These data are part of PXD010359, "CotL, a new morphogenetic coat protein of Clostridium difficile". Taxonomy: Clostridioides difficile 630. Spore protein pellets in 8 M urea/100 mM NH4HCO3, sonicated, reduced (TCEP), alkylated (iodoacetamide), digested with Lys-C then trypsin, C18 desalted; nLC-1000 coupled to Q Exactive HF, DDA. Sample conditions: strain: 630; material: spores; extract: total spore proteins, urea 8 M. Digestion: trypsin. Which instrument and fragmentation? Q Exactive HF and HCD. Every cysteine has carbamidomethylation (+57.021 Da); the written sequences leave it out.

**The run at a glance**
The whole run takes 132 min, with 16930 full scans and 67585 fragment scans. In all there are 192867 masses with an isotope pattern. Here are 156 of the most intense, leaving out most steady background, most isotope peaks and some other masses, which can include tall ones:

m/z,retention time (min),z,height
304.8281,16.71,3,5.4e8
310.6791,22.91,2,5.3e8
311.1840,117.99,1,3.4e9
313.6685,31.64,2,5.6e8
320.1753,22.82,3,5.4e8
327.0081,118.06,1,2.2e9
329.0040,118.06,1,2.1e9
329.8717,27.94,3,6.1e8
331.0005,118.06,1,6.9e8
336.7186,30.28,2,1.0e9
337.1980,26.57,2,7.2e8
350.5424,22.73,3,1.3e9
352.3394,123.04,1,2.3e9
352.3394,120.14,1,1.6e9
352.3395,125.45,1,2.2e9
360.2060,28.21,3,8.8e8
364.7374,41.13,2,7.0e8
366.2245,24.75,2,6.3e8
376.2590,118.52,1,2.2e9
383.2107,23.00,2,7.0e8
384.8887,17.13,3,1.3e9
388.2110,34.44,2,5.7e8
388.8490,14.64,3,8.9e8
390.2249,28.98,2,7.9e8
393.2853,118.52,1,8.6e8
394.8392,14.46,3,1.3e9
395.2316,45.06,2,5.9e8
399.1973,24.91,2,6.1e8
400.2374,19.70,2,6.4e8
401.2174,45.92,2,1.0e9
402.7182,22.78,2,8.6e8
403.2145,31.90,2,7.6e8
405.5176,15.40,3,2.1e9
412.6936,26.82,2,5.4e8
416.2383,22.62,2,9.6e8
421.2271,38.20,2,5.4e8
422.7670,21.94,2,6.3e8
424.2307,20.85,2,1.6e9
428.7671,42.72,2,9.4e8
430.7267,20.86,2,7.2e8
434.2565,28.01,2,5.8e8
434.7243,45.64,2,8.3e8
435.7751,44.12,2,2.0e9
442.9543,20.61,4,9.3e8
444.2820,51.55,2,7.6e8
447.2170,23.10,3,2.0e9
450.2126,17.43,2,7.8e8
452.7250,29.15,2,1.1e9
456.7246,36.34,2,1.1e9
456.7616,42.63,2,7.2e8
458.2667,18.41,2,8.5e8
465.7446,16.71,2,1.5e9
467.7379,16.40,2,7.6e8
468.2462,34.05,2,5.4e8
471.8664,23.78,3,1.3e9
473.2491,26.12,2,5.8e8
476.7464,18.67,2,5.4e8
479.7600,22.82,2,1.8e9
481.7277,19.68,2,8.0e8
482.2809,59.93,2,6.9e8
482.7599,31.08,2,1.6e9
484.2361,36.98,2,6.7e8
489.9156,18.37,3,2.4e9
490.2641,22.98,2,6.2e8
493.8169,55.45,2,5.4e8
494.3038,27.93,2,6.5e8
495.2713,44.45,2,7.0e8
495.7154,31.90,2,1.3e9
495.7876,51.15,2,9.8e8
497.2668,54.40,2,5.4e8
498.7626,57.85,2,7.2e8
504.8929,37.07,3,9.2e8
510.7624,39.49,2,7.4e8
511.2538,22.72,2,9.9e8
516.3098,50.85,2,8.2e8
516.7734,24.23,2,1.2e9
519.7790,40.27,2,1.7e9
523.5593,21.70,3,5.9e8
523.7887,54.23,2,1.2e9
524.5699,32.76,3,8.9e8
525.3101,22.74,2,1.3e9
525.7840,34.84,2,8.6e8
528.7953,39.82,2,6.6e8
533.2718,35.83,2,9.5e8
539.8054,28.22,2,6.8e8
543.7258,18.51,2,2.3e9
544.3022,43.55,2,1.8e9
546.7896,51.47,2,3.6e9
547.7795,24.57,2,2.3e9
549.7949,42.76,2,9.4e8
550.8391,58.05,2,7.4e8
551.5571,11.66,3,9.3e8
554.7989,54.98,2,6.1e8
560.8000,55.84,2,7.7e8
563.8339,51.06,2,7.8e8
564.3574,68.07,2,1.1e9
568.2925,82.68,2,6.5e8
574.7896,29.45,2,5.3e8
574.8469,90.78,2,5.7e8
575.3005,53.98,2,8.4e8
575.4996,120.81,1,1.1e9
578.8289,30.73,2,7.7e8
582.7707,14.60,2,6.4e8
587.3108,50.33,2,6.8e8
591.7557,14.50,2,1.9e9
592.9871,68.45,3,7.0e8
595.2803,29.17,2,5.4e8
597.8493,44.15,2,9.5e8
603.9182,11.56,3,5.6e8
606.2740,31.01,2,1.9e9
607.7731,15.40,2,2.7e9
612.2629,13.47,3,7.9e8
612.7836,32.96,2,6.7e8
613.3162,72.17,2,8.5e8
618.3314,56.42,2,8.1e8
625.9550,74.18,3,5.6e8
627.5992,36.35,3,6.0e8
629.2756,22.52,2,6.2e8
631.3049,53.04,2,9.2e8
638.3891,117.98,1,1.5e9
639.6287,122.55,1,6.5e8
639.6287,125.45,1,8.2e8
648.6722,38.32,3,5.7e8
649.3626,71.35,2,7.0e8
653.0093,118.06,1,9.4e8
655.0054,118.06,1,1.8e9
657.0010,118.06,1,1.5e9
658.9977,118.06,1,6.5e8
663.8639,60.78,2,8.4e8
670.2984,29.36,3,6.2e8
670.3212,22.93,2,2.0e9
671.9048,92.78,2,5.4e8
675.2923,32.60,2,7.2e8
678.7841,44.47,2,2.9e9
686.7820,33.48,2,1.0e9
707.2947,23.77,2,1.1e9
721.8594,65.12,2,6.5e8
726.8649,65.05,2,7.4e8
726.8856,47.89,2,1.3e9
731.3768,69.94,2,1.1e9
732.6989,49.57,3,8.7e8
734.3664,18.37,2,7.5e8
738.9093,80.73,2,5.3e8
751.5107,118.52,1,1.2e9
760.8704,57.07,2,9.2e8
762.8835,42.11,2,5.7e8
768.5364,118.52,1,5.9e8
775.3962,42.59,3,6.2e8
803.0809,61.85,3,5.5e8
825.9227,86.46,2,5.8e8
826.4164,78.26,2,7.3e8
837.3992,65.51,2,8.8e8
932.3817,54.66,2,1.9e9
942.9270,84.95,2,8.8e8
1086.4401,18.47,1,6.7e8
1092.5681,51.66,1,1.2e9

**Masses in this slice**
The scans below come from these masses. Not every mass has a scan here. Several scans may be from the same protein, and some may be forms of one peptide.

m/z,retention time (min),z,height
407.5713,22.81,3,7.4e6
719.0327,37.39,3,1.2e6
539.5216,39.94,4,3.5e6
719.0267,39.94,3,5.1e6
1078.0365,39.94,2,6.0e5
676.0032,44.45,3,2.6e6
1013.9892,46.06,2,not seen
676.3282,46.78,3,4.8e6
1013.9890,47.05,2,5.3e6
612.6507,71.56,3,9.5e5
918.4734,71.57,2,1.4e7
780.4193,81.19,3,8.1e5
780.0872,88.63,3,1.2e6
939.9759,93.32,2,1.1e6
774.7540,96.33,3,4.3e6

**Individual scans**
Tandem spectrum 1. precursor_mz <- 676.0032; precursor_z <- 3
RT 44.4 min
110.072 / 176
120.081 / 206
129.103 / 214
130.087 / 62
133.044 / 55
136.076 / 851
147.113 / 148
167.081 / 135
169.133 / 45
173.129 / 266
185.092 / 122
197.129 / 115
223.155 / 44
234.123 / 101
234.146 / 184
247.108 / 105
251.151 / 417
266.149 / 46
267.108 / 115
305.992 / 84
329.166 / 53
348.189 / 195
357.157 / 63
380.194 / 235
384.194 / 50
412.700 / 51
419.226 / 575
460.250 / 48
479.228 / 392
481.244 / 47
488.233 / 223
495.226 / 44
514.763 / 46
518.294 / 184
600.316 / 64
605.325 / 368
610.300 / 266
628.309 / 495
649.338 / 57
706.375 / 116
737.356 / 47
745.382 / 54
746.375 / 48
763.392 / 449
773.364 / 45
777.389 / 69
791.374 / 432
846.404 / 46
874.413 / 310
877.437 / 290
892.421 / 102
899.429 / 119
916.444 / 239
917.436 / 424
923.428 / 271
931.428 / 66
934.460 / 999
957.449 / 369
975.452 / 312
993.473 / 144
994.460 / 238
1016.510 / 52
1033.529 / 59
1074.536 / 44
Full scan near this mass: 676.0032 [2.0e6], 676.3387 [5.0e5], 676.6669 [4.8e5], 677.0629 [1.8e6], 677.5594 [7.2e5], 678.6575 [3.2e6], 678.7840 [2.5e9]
Candidate sequences:
  LHETFYTTVGNGTSVANSK (0.99)
Protein: Glycine reductase complex component B gamma subunit (Selenocysteine) (grdB, Q185M3)
Peak assignments: y1 = 147.113, y2 = 234.146, y3 = 348.189, y4 = 419.226, y5 = 518.294, y6 = 605.325, y7 = 706.375, y8 = 763.392, y9 = 877.437, y10 = 934.460, y11 = 1033.529, b2 = 251.151, b3 = 380.194, b4 = 481.244, b5 = 628.309, b6 = 791.374, b7 = 892.421, b8 = 993.473, y1-H2O = 129.103, y1-NH3 = 130.087, y8-H2O = 745.382, y8-NH3 = 746.375, y10-H2O = 916.444, y10-NH3 = 917.436, y11-NH3 = 1016.510, b5-H2O = 610.300, b6-H2O = 773.364, b7-H2O = 874.413, b8-H2O = 975.452, b8-H2O++ = 488.233, b9-H2O = 1074.536, a2 = 223.155, a5 = 600.316, internal HE = 267.108, immonium H = 110.072, immonium F = 120.081, immonium Y = 136.076

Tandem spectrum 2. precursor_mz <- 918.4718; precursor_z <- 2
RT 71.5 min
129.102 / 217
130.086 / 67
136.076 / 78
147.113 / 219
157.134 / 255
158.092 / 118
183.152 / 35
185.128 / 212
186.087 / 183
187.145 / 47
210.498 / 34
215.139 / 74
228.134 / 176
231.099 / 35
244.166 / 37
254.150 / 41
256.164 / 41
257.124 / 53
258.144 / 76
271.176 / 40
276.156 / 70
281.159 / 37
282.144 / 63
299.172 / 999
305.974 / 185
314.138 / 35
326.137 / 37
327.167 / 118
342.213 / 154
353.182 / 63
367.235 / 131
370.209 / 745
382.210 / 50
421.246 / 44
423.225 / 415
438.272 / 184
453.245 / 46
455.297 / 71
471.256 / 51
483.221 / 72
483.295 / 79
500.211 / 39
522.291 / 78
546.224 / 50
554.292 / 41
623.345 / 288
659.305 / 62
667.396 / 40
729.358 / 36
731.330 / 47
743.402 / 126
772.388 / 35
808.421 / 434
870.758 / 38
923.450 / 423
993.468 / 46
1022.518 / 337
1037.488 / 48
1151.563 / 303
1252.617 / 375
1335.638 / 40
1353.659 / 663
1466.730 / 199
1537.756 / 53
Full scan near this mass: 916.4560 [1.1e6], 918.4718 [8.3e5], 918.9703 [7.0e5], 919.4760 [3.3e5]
Candidate sequences:
  ALNALTTEVDGQTVFEK (0.99)
Protein: Glycine reductase complex component B gamma subunit (Selenocysteine) (grdB, Q185M3)
Peak assignments: y1 = 147.113, y2 = 276.156, y3 = 423.225, y4 = 522.291, y5 = 623.345, y7 = 808.421, y8 = 923.450, y9 = 1022.518, y10 = 1151.563, y11 = 1252.617, y12 = 1353.659, y13 = 1466.730, y14 = 1537.756, b2 = 185.128, b3 = 299.172, b4 = 370.209, b5 = 483.295, y1-H2O = 129.102, y1-NH3 = 130.086, y2-H2O = 258.144, y12-H2O = 1335.638, b3-H2O = 281.159, b3-NH3 = 282.144, b4-NH3 = 353.182, a2 = 157.134, a3 = 271.176, a4 = 342.213, a5 = 455.297, internal NA-CO = 158.092, internal NA = 186.087, internal LT-CO = 187.145, internal LT = 215.139, internal LN = 228.134, internal TE = 231.099

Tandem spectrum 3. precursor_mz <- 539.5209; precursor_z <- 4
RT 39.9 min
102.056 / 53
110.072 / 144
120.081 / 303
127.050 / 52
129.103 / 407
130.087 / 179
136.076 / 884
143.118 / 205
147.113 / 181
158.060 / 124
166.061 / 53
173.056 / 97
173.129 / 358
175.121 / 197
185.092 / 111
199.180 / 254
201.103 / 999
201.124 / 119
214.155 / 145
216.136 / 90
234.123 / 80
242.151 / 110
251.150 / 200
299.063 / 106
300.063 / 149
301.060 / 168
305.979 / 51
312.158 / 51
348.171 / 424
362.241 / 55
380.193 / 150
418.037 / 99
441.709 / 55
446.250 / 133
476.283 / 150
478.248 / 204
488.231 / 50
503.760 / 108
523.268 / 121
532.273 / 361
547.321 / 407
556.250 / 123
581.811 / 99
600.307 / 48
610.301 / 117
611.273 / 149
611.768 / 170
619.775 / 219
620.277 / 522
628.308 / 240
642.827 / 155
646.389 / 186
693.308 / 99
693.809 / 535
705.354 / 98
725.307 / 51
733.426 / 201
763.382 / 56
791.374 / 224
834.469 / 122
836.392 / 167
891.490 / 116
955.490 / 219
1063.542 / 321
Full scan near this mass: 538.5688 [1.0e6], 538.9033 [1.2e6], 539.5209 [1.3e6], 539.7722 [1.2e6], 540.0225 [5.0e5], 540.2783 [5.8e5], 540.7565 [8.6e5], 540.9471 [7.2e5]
Relative to scan 1, the neutral mass is about 129.07 Da heavier. The peaks in common include that scan's b2, b3, b5, b6 and y1. Moved by the same mass: scan 1's y10 to 1063.542 (y11 here).
Candidate sequences:
  LHETFYTTVGN(+0.98)GTSVANSKK (0.99)
Protein: Glycine reductase complex component B gamma subunit (Selenocysteine) (grdB, Q185M3)
Peak assignments: y1 = 147.113, y3 = 362.241, y4 = 476.283, y5 = 547.321, y6 = 646.389, y6+++ = 216.136, y7 = 733.426, y8 = 834.469, y9 = 891.490, y9++ = 446.250, y10++ = 503.760, y11 = 1063.542, y11++ = 532.273, y12++ = 581.811, b2 = 251.150, b3 = 380.193, b5 = 628.308, b6 = 791.374, y1-H2O = 129.103, y1-NH3 = 130.087, y11-H2O++ = 523.268, b5-H2O = 610.301, b8-H2O++ = 488.231, a6 = 763.382, internal GN(+0.98) = 173.056, internal TV-CO = 173.129, internal TV = 201.124, immonium E = 102.056, immonium H = 110.072, immonium F = 120.081, immonium Y = 136.076

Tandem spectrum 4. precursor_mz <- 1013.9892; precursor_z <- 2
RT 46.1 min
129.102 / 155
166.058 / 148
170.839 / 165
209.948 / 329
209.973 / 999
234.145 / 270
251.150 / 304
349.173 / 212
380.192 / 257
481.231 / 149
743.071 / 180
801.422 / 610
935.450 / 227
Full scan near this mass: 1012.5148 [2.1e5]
Candidate sequences:
  LHETFYTTVGNGTSVAN(+0.98)SK (0.50)
  LHETFYTTVGN(+0.98)GTSVANSK (0.20)
  none of these (0.30)
Protein: Glycine reductase complex component B gamma subunit (Selenocysteine) (grdB, Q185M3), if the peptide is right
Peak assignments (first sequence): y2 = 234.145, y3 = 349.173, y10 = 935.450, b2 = 251.150, b3 = 380.192, b4 = 481.231, y1-H2O = 129.102

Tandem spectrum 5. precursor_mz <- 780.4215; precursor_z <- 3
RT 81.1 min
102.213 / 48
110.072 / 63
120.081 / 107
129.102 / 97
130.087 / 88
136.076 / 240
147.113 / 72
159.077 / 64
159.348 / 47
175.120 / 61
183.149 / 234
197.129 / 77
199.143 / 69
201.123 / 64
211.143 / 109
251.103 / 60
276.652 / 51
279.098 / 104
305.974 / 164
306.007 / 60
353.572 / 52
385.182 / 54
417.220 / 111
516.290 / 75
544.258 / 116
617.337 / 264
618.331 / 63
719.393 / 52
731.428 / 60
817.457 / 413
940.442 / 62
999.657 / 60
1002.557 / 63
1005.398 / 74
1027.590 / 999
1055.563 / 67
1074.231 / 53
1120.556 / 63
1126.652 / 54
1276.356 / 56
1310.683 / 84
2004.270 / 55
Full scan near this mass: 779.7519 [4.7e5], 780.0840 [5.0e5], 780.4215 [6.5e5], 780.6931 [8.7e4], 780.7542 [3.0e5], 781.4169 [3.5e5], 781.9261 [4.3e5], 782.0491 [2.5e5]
Candidate sequences:
  TGLPVVHM(+15.99)CTVVPISLTVGANR picked at isotope +2 (0.90)
Protein: Glycine reductase complex component B gamma subunit (Selenocysteine) (grdB, Q185M3)
Peak assignments: y1 = 175.120, y4 = 417.220, y5 = 516.290, y6 = 617.337, y8 = 817.457, y10 = 1027.590, y11 = 1126.652, b2 = 159.077, internal LP-CO = 183.149, internal PV = 197.129, internal VV = 199.143, internal TV = 201.123, internal LP = 211.143, immonium H = 110.072

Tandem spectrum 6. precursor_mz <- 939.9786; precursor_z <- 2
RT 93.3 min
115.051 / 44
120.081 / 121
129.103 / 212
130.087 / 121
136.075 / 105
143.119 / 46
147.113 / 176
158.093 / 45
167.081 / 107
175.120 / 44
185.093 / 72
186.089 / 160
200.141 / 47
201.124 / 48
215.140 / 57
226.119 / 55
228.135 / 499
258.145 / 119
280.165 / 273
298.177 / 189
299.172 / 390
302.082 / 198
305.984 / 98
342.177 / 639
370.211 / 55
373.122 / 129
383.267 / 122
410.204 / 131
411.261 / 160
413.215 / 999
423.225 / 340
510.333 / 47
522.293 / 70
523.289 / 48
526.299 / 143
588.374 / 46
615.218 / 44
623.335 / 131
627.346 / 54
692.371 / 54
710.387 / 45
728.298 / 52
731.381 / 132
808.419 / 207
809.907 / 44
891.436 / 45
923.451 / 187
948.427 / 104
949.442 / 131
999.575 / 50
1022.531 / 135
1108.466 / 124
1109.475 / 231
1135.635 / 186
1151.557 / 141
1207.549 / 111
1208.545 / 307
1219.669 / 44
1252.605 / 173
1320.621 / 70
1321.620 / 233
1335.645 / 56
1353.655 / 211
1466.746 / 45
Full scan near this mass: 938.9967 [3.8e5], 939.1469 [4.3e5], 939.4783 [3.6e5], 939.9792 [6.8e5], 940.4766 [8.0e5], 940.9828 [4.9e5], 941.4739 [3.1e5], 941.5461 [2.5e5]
Against scan 2, the neutral mass is about 43.01 Da heavier. The peaks in common include scan 2's y4, y5, y7, y8, y10, y11, y12 and y13. Shifted by that mass: that scan's b2 to 228.135, b3 to 342.177, b4 to 413.215, b5 to 526.299.
Candidate sequences:
  (+43.01)-ALNALTTEVDGQTVFEK (0.90)
Protein: Glycine reductase complex component B gamma subunit (Selenocysteine) (grdB, Q185M3)
Peak assignments: y1 = 147.113, y3 = 423.225, y4 = 522.293, y5 = 623.335, y7 = 808.419, y8 = 923.451, y10 = 1151.557, y11 = 1252.605, y12 = 1353.655, y13 = 1466.746, b1 = 115.051, b2 = 228.135, b3 = 342.177, b4 = 413.215, b5 = 526.299, b6 = 627.346, y1-H2O = 129.103, y1-NH3 = 130.087, y2-H2O = 258.145, y12-H2O = 1335.645, b7-H2O = 710.387, a2 = 200.141, internal NA-CO = 158.093, internal NA = 186.089, internal TV = 201.124, internal LT = 215.140, internal LNA = 299.172, immonium F = 120.081

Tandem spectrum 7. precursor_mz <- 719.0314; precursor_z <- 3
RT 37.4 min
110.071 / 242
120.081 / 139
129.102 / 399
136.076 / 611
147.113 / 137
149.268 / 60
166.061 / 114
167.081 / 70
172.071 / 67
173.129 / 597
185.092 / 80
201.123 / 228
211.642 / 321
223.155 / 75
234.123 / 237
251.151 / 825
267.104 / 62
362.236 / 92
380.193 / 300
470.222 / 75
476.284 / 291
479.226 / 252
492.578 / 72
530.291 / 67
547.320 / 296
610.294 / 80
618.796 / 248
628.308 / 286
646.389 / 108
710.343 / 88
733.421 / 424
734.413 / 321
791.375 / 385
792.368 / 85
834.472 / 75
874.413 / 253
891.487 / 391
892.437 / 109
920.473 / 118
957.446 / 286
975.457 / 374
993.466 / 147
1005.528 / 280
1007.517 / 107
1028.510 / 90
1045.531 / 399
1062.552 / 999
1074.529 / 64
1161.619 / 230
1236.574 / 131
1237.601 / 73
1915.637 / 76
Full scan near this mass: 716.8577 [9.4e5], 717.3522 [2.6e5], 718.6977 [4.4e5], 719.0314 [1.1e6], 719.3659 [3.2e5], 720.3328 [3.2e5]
Candidate sequences:
  LHETFYTTVGNGTSVANSKK picked at isotope +1 (0.99)
Protein: Glycine reductase complex component B gamma subunit (Selenocysteine) (grdB, Q185M3)
Peak assignments: y1 = 147.113, y3 = 362.236, y4 = 476.284, y5 = 547.320, y6 = 646.389, y7 = 733.421, y8 = 834.472, y9 = 891.487, y10 = 1005.528, y11 = 1062.552, y12 = 1161.619, b2 = 251.151, b3 = 380.193, b5 = 628.308, b6 = 791.375, b8 = 993.466, y1-H2O = 129.102, y5-NH3 = 530.291, y11-NH3 = 1045.531, b5-H2O = 610.294, b7-H2O = 874.413, b8-H2O = 975.457, b9-H2O = 1074.529, a2 = 223.155, internal GN = 172.071, internal TV-CO = 173.129, internal TV = 201.123, immonium H = 110.071, immonium F = 120.081, immonium Y = 136.076

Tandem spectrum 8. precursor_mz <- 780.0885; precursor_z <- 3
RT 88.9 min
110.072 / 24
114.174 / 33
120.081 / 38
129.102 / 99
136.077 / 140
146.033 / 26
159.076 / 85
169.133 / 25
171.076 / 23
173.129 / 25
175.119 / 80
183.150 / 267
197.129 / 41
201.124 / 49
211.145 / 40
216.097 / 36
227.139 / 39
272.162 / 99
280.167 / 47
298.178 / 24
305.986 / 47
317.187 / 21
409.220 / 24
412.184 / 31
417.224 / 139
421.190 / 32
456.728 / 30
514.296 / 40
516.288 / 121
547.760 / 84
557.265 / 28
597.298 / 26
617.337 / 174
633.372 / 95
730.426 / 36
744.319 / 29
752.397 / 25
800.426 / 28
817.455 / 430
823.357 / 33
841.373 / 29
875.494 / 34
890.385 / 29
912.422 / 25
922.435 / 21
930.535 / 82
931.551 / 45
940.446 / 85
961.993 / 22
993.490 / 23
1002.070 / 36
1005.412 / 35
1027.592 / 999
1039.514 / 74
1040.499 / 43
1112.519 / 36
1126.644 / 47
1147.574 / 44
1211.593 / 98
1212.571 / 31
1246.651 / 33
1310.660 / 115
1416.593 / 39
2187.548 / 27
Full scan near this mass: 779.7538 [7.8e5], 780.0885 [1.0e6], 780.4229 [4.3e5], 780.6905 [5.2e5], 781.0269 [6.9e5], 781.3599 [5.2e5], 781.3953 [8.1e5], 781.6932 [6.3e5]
Candidate sequences:
  TGLPVVHM(+15.99)CTVVPISLTVGANR picked at isotope +1 (0.99)
Protein: Glycine reductase complex component B gamma subunit (Selenocysteine) (grdB, Q185M3)
Peak assignments: y1 = 175.119, y4 = 417.224, y5 = 516.288, y6 = 617.337, y7 = 730.426, y8 = 817.455, y9 = 930.535, y10 = 1027.592, y10++ = 514.296, y11 = 1126.644, b2 = 159.076, b3 = 272.162, b10 = 1112.519, b11 = 1211.593, b12 = 1310.660, y8-NH3 = 800.426, b10-H2O++ = 547.760, b11-H2O++ = 597.298, internal PV-CO = 169.133, internal TV-CO = 173.129, internal LP-CO = 183.150, internal PV = 197.129, internal TV = 201.124, internal LP = 211.145, internal PIS-H2O = 280.167, internal PIS = 298.178, immonium H = 110.072

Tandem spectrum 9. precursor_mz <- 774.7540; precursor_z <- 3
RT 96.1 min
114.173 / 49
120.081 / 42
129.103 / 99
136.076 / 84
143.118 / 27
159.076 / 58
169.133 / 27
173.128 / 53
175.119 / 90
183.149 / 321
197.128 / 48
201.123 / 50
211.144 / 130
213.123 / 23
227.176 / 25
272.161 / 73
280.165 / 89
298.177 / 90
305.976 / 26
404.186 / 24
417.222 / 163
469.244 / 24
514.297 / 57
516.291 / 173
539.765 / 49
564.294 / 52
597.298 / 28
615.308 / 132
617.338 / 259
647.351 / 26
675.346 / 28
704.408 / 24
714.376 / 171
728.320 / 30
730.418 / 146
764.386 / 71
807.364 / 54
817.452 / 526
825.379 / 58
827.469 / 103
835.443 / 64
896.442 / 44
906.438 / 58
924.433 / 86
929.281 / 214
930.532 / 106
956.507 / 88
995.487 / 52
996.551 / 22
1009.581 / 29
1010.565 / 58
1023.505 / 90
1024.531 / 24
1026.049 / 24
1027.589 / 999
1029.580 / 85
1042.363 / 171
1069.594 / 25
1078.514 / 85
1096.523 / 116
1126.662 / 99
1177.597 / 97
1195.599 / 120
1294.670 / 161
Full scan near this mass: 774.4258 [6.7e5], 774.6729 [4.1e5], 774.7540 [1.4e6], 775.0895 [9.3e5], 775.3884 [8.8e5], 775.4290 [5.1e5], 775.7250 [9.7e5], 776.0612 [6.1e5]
Candidate sequences:
  TGLPVVHMCTVVPISLTVGANR picked at isotope +1 (0.99)
Protein: Glycine reductase complex component B gamma subunit (Selenocysteine) (grdB, Q185M3)
Peak assignments: y1 = 175.119, y4 = 417.222, y5 = 516.291, y6 = 617.338, y7 = 730.418, y8 = 817.452, y9 = 930.532, y10 = 1027.589, y10++ = 514.297, y11 = 1126.662, b2 = 159.076, b3 = 272.161, b7 = 704.408, b8 = 835.443, b9 = 995.487, b10 = 1096.523, b11 = 1195.599, b12 = 1294.670, y10-H2O = 1009.581, y10-NH3 = 1010.565, b10-H2O = 1078.514, b10-H2O++ = 539.765, b11-H2O = 1177.597, internal PV-CO = 169.133, internal TV-CO = 173.128, internal LP-CO = 183.149, internal PV = 197.128, internal TV = 201.123, internal LP = 211.144, internal PIS-H2O = 280.165, internal PIS = 298.177, internal PVVHM = 564.294

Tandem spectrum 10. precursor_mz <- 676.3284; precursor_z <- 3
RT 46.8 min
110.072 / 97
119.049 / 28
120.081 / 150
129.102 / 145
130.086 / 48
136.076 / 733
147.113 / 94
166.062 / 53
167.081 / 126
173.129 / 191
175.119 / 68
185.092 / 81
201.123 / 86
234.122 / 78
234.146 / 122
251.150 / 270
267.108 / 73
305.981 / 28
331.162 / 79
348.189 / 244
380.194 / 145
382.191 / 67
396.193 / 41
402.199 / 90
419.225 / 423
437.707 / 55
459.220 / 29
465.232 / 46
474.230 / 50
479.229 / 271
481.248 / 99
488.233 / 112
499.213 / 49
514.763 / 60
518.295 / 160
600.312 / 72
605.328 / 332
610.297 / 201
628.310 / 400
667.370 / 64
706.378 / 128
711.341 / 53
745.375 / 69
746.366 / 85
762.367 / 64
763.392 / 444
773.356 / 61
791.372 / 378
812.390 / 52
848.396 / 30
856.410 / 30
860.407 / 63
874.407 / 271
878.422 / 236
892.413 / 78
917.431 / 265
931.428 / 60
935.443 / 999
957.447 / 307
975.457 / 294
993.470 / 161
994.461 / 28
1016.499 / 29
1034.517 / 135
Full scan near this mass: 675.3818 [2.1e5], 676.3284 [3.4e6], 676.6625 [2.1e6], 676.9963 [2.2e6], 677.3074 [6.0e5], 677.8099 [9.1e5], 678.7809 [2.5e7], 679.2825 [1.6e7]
Relative to scan 1, the neutral mass is about 0.98 Da heavier. The peaks in common include that scan's y1, y2, y3, y4, y5, y6, y7 and y8. Moved by the same mass: scan 1's y9 to 878.422, y10 to 935.443, y11 to 1034.517.
Candidate sequences:
  LHETFYTTVGN(+0.98)GTSVANSK (0.99)
Protein: Glycine reductase complex component B gamma subunit (Selenocysteine) (grdB, Q185M3)
Peak assignments: y1 = 147.113, y2 = 234.146, y3 = 348.189, y4 = 419.225, y5 = 518.295, y6 = 605.328, y7 = 706.378, y8 = 763.392, y9 = 878.422, y10 = 935.443, y11 = 1034.517, y18++ = 957.447, b2 = 251.150, b3 = 380.194, b4 = 481.248, b5 = 628.310, b6 = 791.372, b6++ = 396.193, b7 = 892.413, b8 = 993.470, y1-H2O = 129.102, y1-NH3 = 130.086, y3-NH3 = 331.162, y4-NH3 = 402.199, y8-NH3 = 746.366, y9-H2O = 860.407, y10-H2O = 917.431, y10-H2O++ = 459.220, y11-H2O = 1016.499, b5-H2O = 610.297, b6-H2O = 773.356, b7-H2O = 874.407, b7-H2O++ = 437.707, b8-H2O = 975.457, b8-H2O++ = 488.233, a5 = 600.312, internal TV-CO = 173.129, internal TV = 201.123, internal HE = 267.108, internal YTTV = 465.232, immonium H = 110.072, immonium F = 120.081, immonium Y = 136.076

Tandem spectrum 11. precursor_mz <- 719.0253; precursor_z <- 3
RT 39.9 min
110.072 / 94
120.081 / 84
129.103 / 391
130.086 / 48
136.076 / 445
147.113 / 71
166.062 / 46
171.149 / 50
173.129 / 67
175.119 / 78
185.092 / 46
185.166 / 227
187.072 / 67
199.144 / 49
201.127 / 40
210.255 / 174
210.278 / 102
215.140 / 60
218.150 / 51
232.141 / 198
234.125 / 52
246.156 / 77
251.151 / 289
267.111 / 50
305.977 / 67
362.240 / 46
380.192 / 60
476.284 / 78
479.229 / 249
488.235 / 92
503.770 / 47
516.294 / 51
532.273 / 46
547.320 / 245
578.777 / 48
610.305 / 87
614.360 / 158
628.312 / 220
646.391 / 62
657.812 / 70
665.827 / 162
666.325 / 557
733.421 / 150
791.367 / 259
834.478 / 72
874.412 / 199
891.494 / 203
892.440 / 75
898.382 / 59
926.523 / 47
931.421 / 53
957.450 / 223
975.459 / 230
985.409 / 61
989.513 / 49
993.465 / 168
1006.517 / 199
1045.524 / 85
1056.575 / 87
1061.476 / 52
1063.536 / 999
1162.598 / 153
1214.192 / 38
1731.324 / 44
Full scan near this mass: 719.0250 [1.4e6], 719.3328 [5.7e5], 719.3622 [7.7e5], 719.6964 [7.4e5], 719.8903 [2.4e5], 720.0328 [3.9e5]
The same neutral mass as scan 3, in a different charge state and at about the same time. Recurring here: that scan's y5, y6, y7, y8, y9, y10++, y11 and y11++.
Candidate sequences:
  LHETFYTTVGN(+0.98)GTSVANSKK (0.99)
Protein: Glycine reductase complex component B gamma subunit (Selenocysteine) (grdB, Q185M3)
Peak assignments: y1 = 147.113, y3 = 362.240, y4 = 476.284, y5 = 547.320, y6 = 646.391, y7 = 733.421, y8 = 834.478, y9 = 891.494, y10 = 1006.517, y10++ = 503.770, y11 = 1063.536, y11++ = 532.273, y12 = 1162.598, b2 = 251.151, b3 = 380.192, b5 = 628.312, b6 = 791.367, b8 = 993.465, y1-H2O = 129.103, y1-NH3 = 130.086, y11-H2O = 1045.524, b5-H2O = 610.305, b7-H2O = 874.412, b8-H2O = 975.459, b8-H2O++ = 488.235, internal HE = 267.111, immonium H = 110.072, immonium F = 120.081, immonium Y = 136.076

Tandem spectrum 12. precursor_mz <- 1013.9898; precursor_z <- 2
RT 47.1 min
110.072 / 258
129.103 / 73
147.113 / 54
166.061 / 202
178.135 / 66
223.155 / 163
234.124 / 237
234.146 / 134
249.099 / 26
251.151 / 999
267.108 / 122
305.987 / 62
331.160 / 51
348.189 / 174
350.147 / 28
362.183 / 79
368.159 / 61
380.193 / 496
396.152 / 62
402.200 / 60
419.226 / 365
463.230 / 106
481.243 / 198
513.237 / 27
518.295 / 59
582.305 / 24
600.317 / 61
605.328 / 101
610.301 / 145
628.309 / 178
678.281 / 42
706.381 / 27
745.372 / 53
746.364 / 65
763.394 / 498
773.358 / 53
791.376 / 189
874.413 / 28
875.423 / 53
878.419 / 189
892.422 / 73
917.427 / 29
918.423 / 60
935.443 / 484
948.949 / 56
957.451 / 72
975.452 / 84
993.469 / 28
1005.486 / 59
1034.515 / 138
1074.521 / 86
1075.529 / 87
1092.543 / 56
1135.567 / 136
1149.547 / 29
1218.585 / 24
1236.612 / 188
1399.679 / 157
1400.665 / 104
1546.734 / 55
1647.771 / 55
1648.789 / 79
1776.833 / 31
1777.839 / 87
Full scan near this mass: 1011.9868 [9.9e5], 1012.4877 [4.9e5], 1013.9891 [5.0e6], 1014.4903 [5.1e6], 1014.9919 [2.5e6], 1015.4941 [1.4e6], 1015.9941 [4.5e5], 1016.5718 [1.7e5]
The same neutral mass as scan 10, at another charge and at about the same time. Shared peaks include that scan's y5, y6, y7, y8, y9, y10, y11 and y18++.
Candidate sequences:
  LHETFYTTVGN(+0.98)GTSVANSK (0.99)
Protein: Glycine reductase complex component B gamma subunit (Selenocysteine) (grdB, Q185M3)
Peak assignments: y1 = 147.113, y2 = 234.146, y3 = 348.189, y4 = 419.226, y5 = 518.295, y6 = 605.328, y7 = 706.381, y8 = 763.394, y9 = 878.419, y10 = 935.443, y11 = 1034.515, y12 = 1135.567, y13 = 1236.612, y14 = 1399.679, y15 = 1546.734, y16 = 1647.771, y17 = 1776.833, y18++ = 957.451, b2 = 251.151, b3 = 380.193, b4 = 481.243, b5 = 628.309, b6 = 791.376, b7 = 892.422, b8 = 993.469, b9 = 1092.543, b10 = 1149.547, y1-H2O = 129.103, y3-NH3 = 331.160, y4-NH3 = 402.200, y8-NH3 = 746.364, y10-H2O = 917.427, y10-NH3 = 918.423, y13-H2O = 1218.585, y18-NH3++ = 948.949, b3-H2O = 362.183, b4-H2O = 463.230, b5-H2O = 610.301, b6-H2O = 773.358, b7-H2O = 874.413, b8-H2O = 975.452, b9-H2O = 1074.521, a2 = 223.155, a5 = 600.317, precursor-NH3++ = 1005.486, internal HE-H2O = 249.099, internal HE = 267.108, internal HET-H2O = 350.147, internal HET = 368.159, internal TFYT = 513.237, immonium H = 110.072, b9-H2O M+1 = 1075.529, y16 M+1 = 1648.789

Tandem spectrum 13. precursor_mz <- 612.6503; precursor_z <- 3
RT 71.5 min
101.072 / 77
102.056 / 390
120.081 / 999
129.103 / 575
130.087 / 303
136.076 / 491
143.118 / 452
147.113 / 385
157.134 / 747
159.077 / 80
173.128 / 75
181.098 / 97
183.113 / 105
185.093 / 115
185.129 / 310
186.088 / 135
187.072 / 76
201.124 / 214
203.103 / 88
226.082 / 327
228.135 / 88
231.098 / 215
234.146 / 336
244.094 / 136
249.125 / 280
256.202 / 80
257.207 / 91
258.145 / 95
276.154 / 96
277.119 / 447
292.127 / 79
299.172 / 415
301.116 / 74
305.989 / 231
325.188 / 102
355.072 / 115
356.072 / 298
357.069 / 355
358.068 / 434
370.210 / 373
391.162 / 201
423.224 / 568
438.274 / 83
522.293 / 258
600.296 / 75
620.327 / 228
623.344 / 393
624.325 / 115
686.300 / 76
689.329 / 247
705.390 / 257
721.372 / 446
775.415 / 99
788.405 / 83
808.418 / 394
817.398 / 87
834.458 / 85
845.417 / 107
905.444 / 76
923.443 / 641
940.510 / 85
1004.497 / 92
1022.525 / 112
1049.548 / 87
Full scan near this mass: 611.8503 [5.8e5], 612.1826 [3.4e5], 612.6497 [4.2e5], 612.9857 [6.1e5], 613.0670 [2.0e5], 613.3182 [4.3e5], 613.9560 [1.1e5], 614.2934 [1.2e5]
Same neutral mass as scan 2, in a different charge state and at about the same time. Shared peaks include that scan's y1, y2, y3, y4, y5, y7, y8 and y9.
Candidate sequences:
  ALNALTTEVDGQTVFEK (0.99)
Protein: Glycine reductase complex component B gamma subunit (Selenocysteine) (grdB, Q185M3)
Peak assignments: y1 = 147.113, y2 = 276.154, y3 = 423.224, y4 = 522.293, y5 = 623.344, y7 = 808.418, y8 = 923.443, y9 = 1022.525, b2 = 185.129, b3 = 299.172, b4 = 370.210, y1-H2O = 129.103, y1-NH3 = 130.087, y2-H2O = 258.145, y8-H2O = 905.444, y9-H2O = 1004.497, y15-H2O++ = 817.398, a2 = 157.134, internal TV-CO = 173.128, internal TV-H2O = 183.113, internal TT-H2O = 185.093, internal NA = 186.088, internal TV = 201.124, internal TT = 203.103, internal LN = 228.135, internal TE = 231.098, internal FE-CO = 249.125, internal FE = 277.119, internal DGQ = 301.116, immonium Q = 101.072, immonium E = 102.056, immonium F = 120.081

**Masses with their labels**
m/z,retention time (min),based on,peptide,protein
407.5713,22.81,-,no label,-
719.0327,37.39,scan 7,LHETFYTTVGNGTSVANSKK picked at isotope +1,grdB
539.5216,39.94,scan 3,LHETFYTTVGN(+0.98)GTSVANSKK,grdB
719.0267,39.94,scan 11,LHETFYTTVGN(+0.98)GTSVANSKK,grdB
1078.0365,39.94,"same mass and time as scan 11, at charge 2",LHETFYTTVGN(+0.98)GTSVANSKK,grdB
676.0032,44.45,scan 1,LHETFYTTVGNGTSVANSK,grdB
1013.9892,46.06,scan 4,LHETFYTTVGNGTSVAN(+0.98)SK (only a guess),"grdB, if the peptide is right"
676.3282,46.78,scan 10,LHETFYTTVGN(+0.98)GTSVANSK,grdB
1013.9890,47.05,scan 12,LHETFYTTVGN(+0.98)GTSVANSK,grdB
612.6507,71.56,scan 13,ALNALTTEVDGQTVFEK,grdB
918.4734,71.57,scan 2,ALNALTTEVDGQTVFEK,grdB
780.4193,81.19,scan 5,TGLPVVHM(+15.99)CTVVPISLTVGANR picked at isotope +2,grdB
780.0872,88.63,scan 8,TGLPVVHM(+15.99)CTVVPISLTVGANR picked at isotope +1,grdB
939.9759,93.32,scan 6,(+43.01)-ALNALTTEVDGQTVFEK,grdB
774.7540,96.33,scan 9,TGLPVVHMCTVVPISLTVGANR picked at isotope +1,grdB

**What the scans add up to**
- Scans 1, 2, 3, 5, 6, 7, 8, 9, 10, 11, 12 and 13: 4 peptides of Glycine reductase complex component B gamma subunit (Selenocysteine) (grdB, Q185M3). These scans cover residues 308-327, 367-388 and 420-436 of its 436 residues. Scan 4 may belong here too.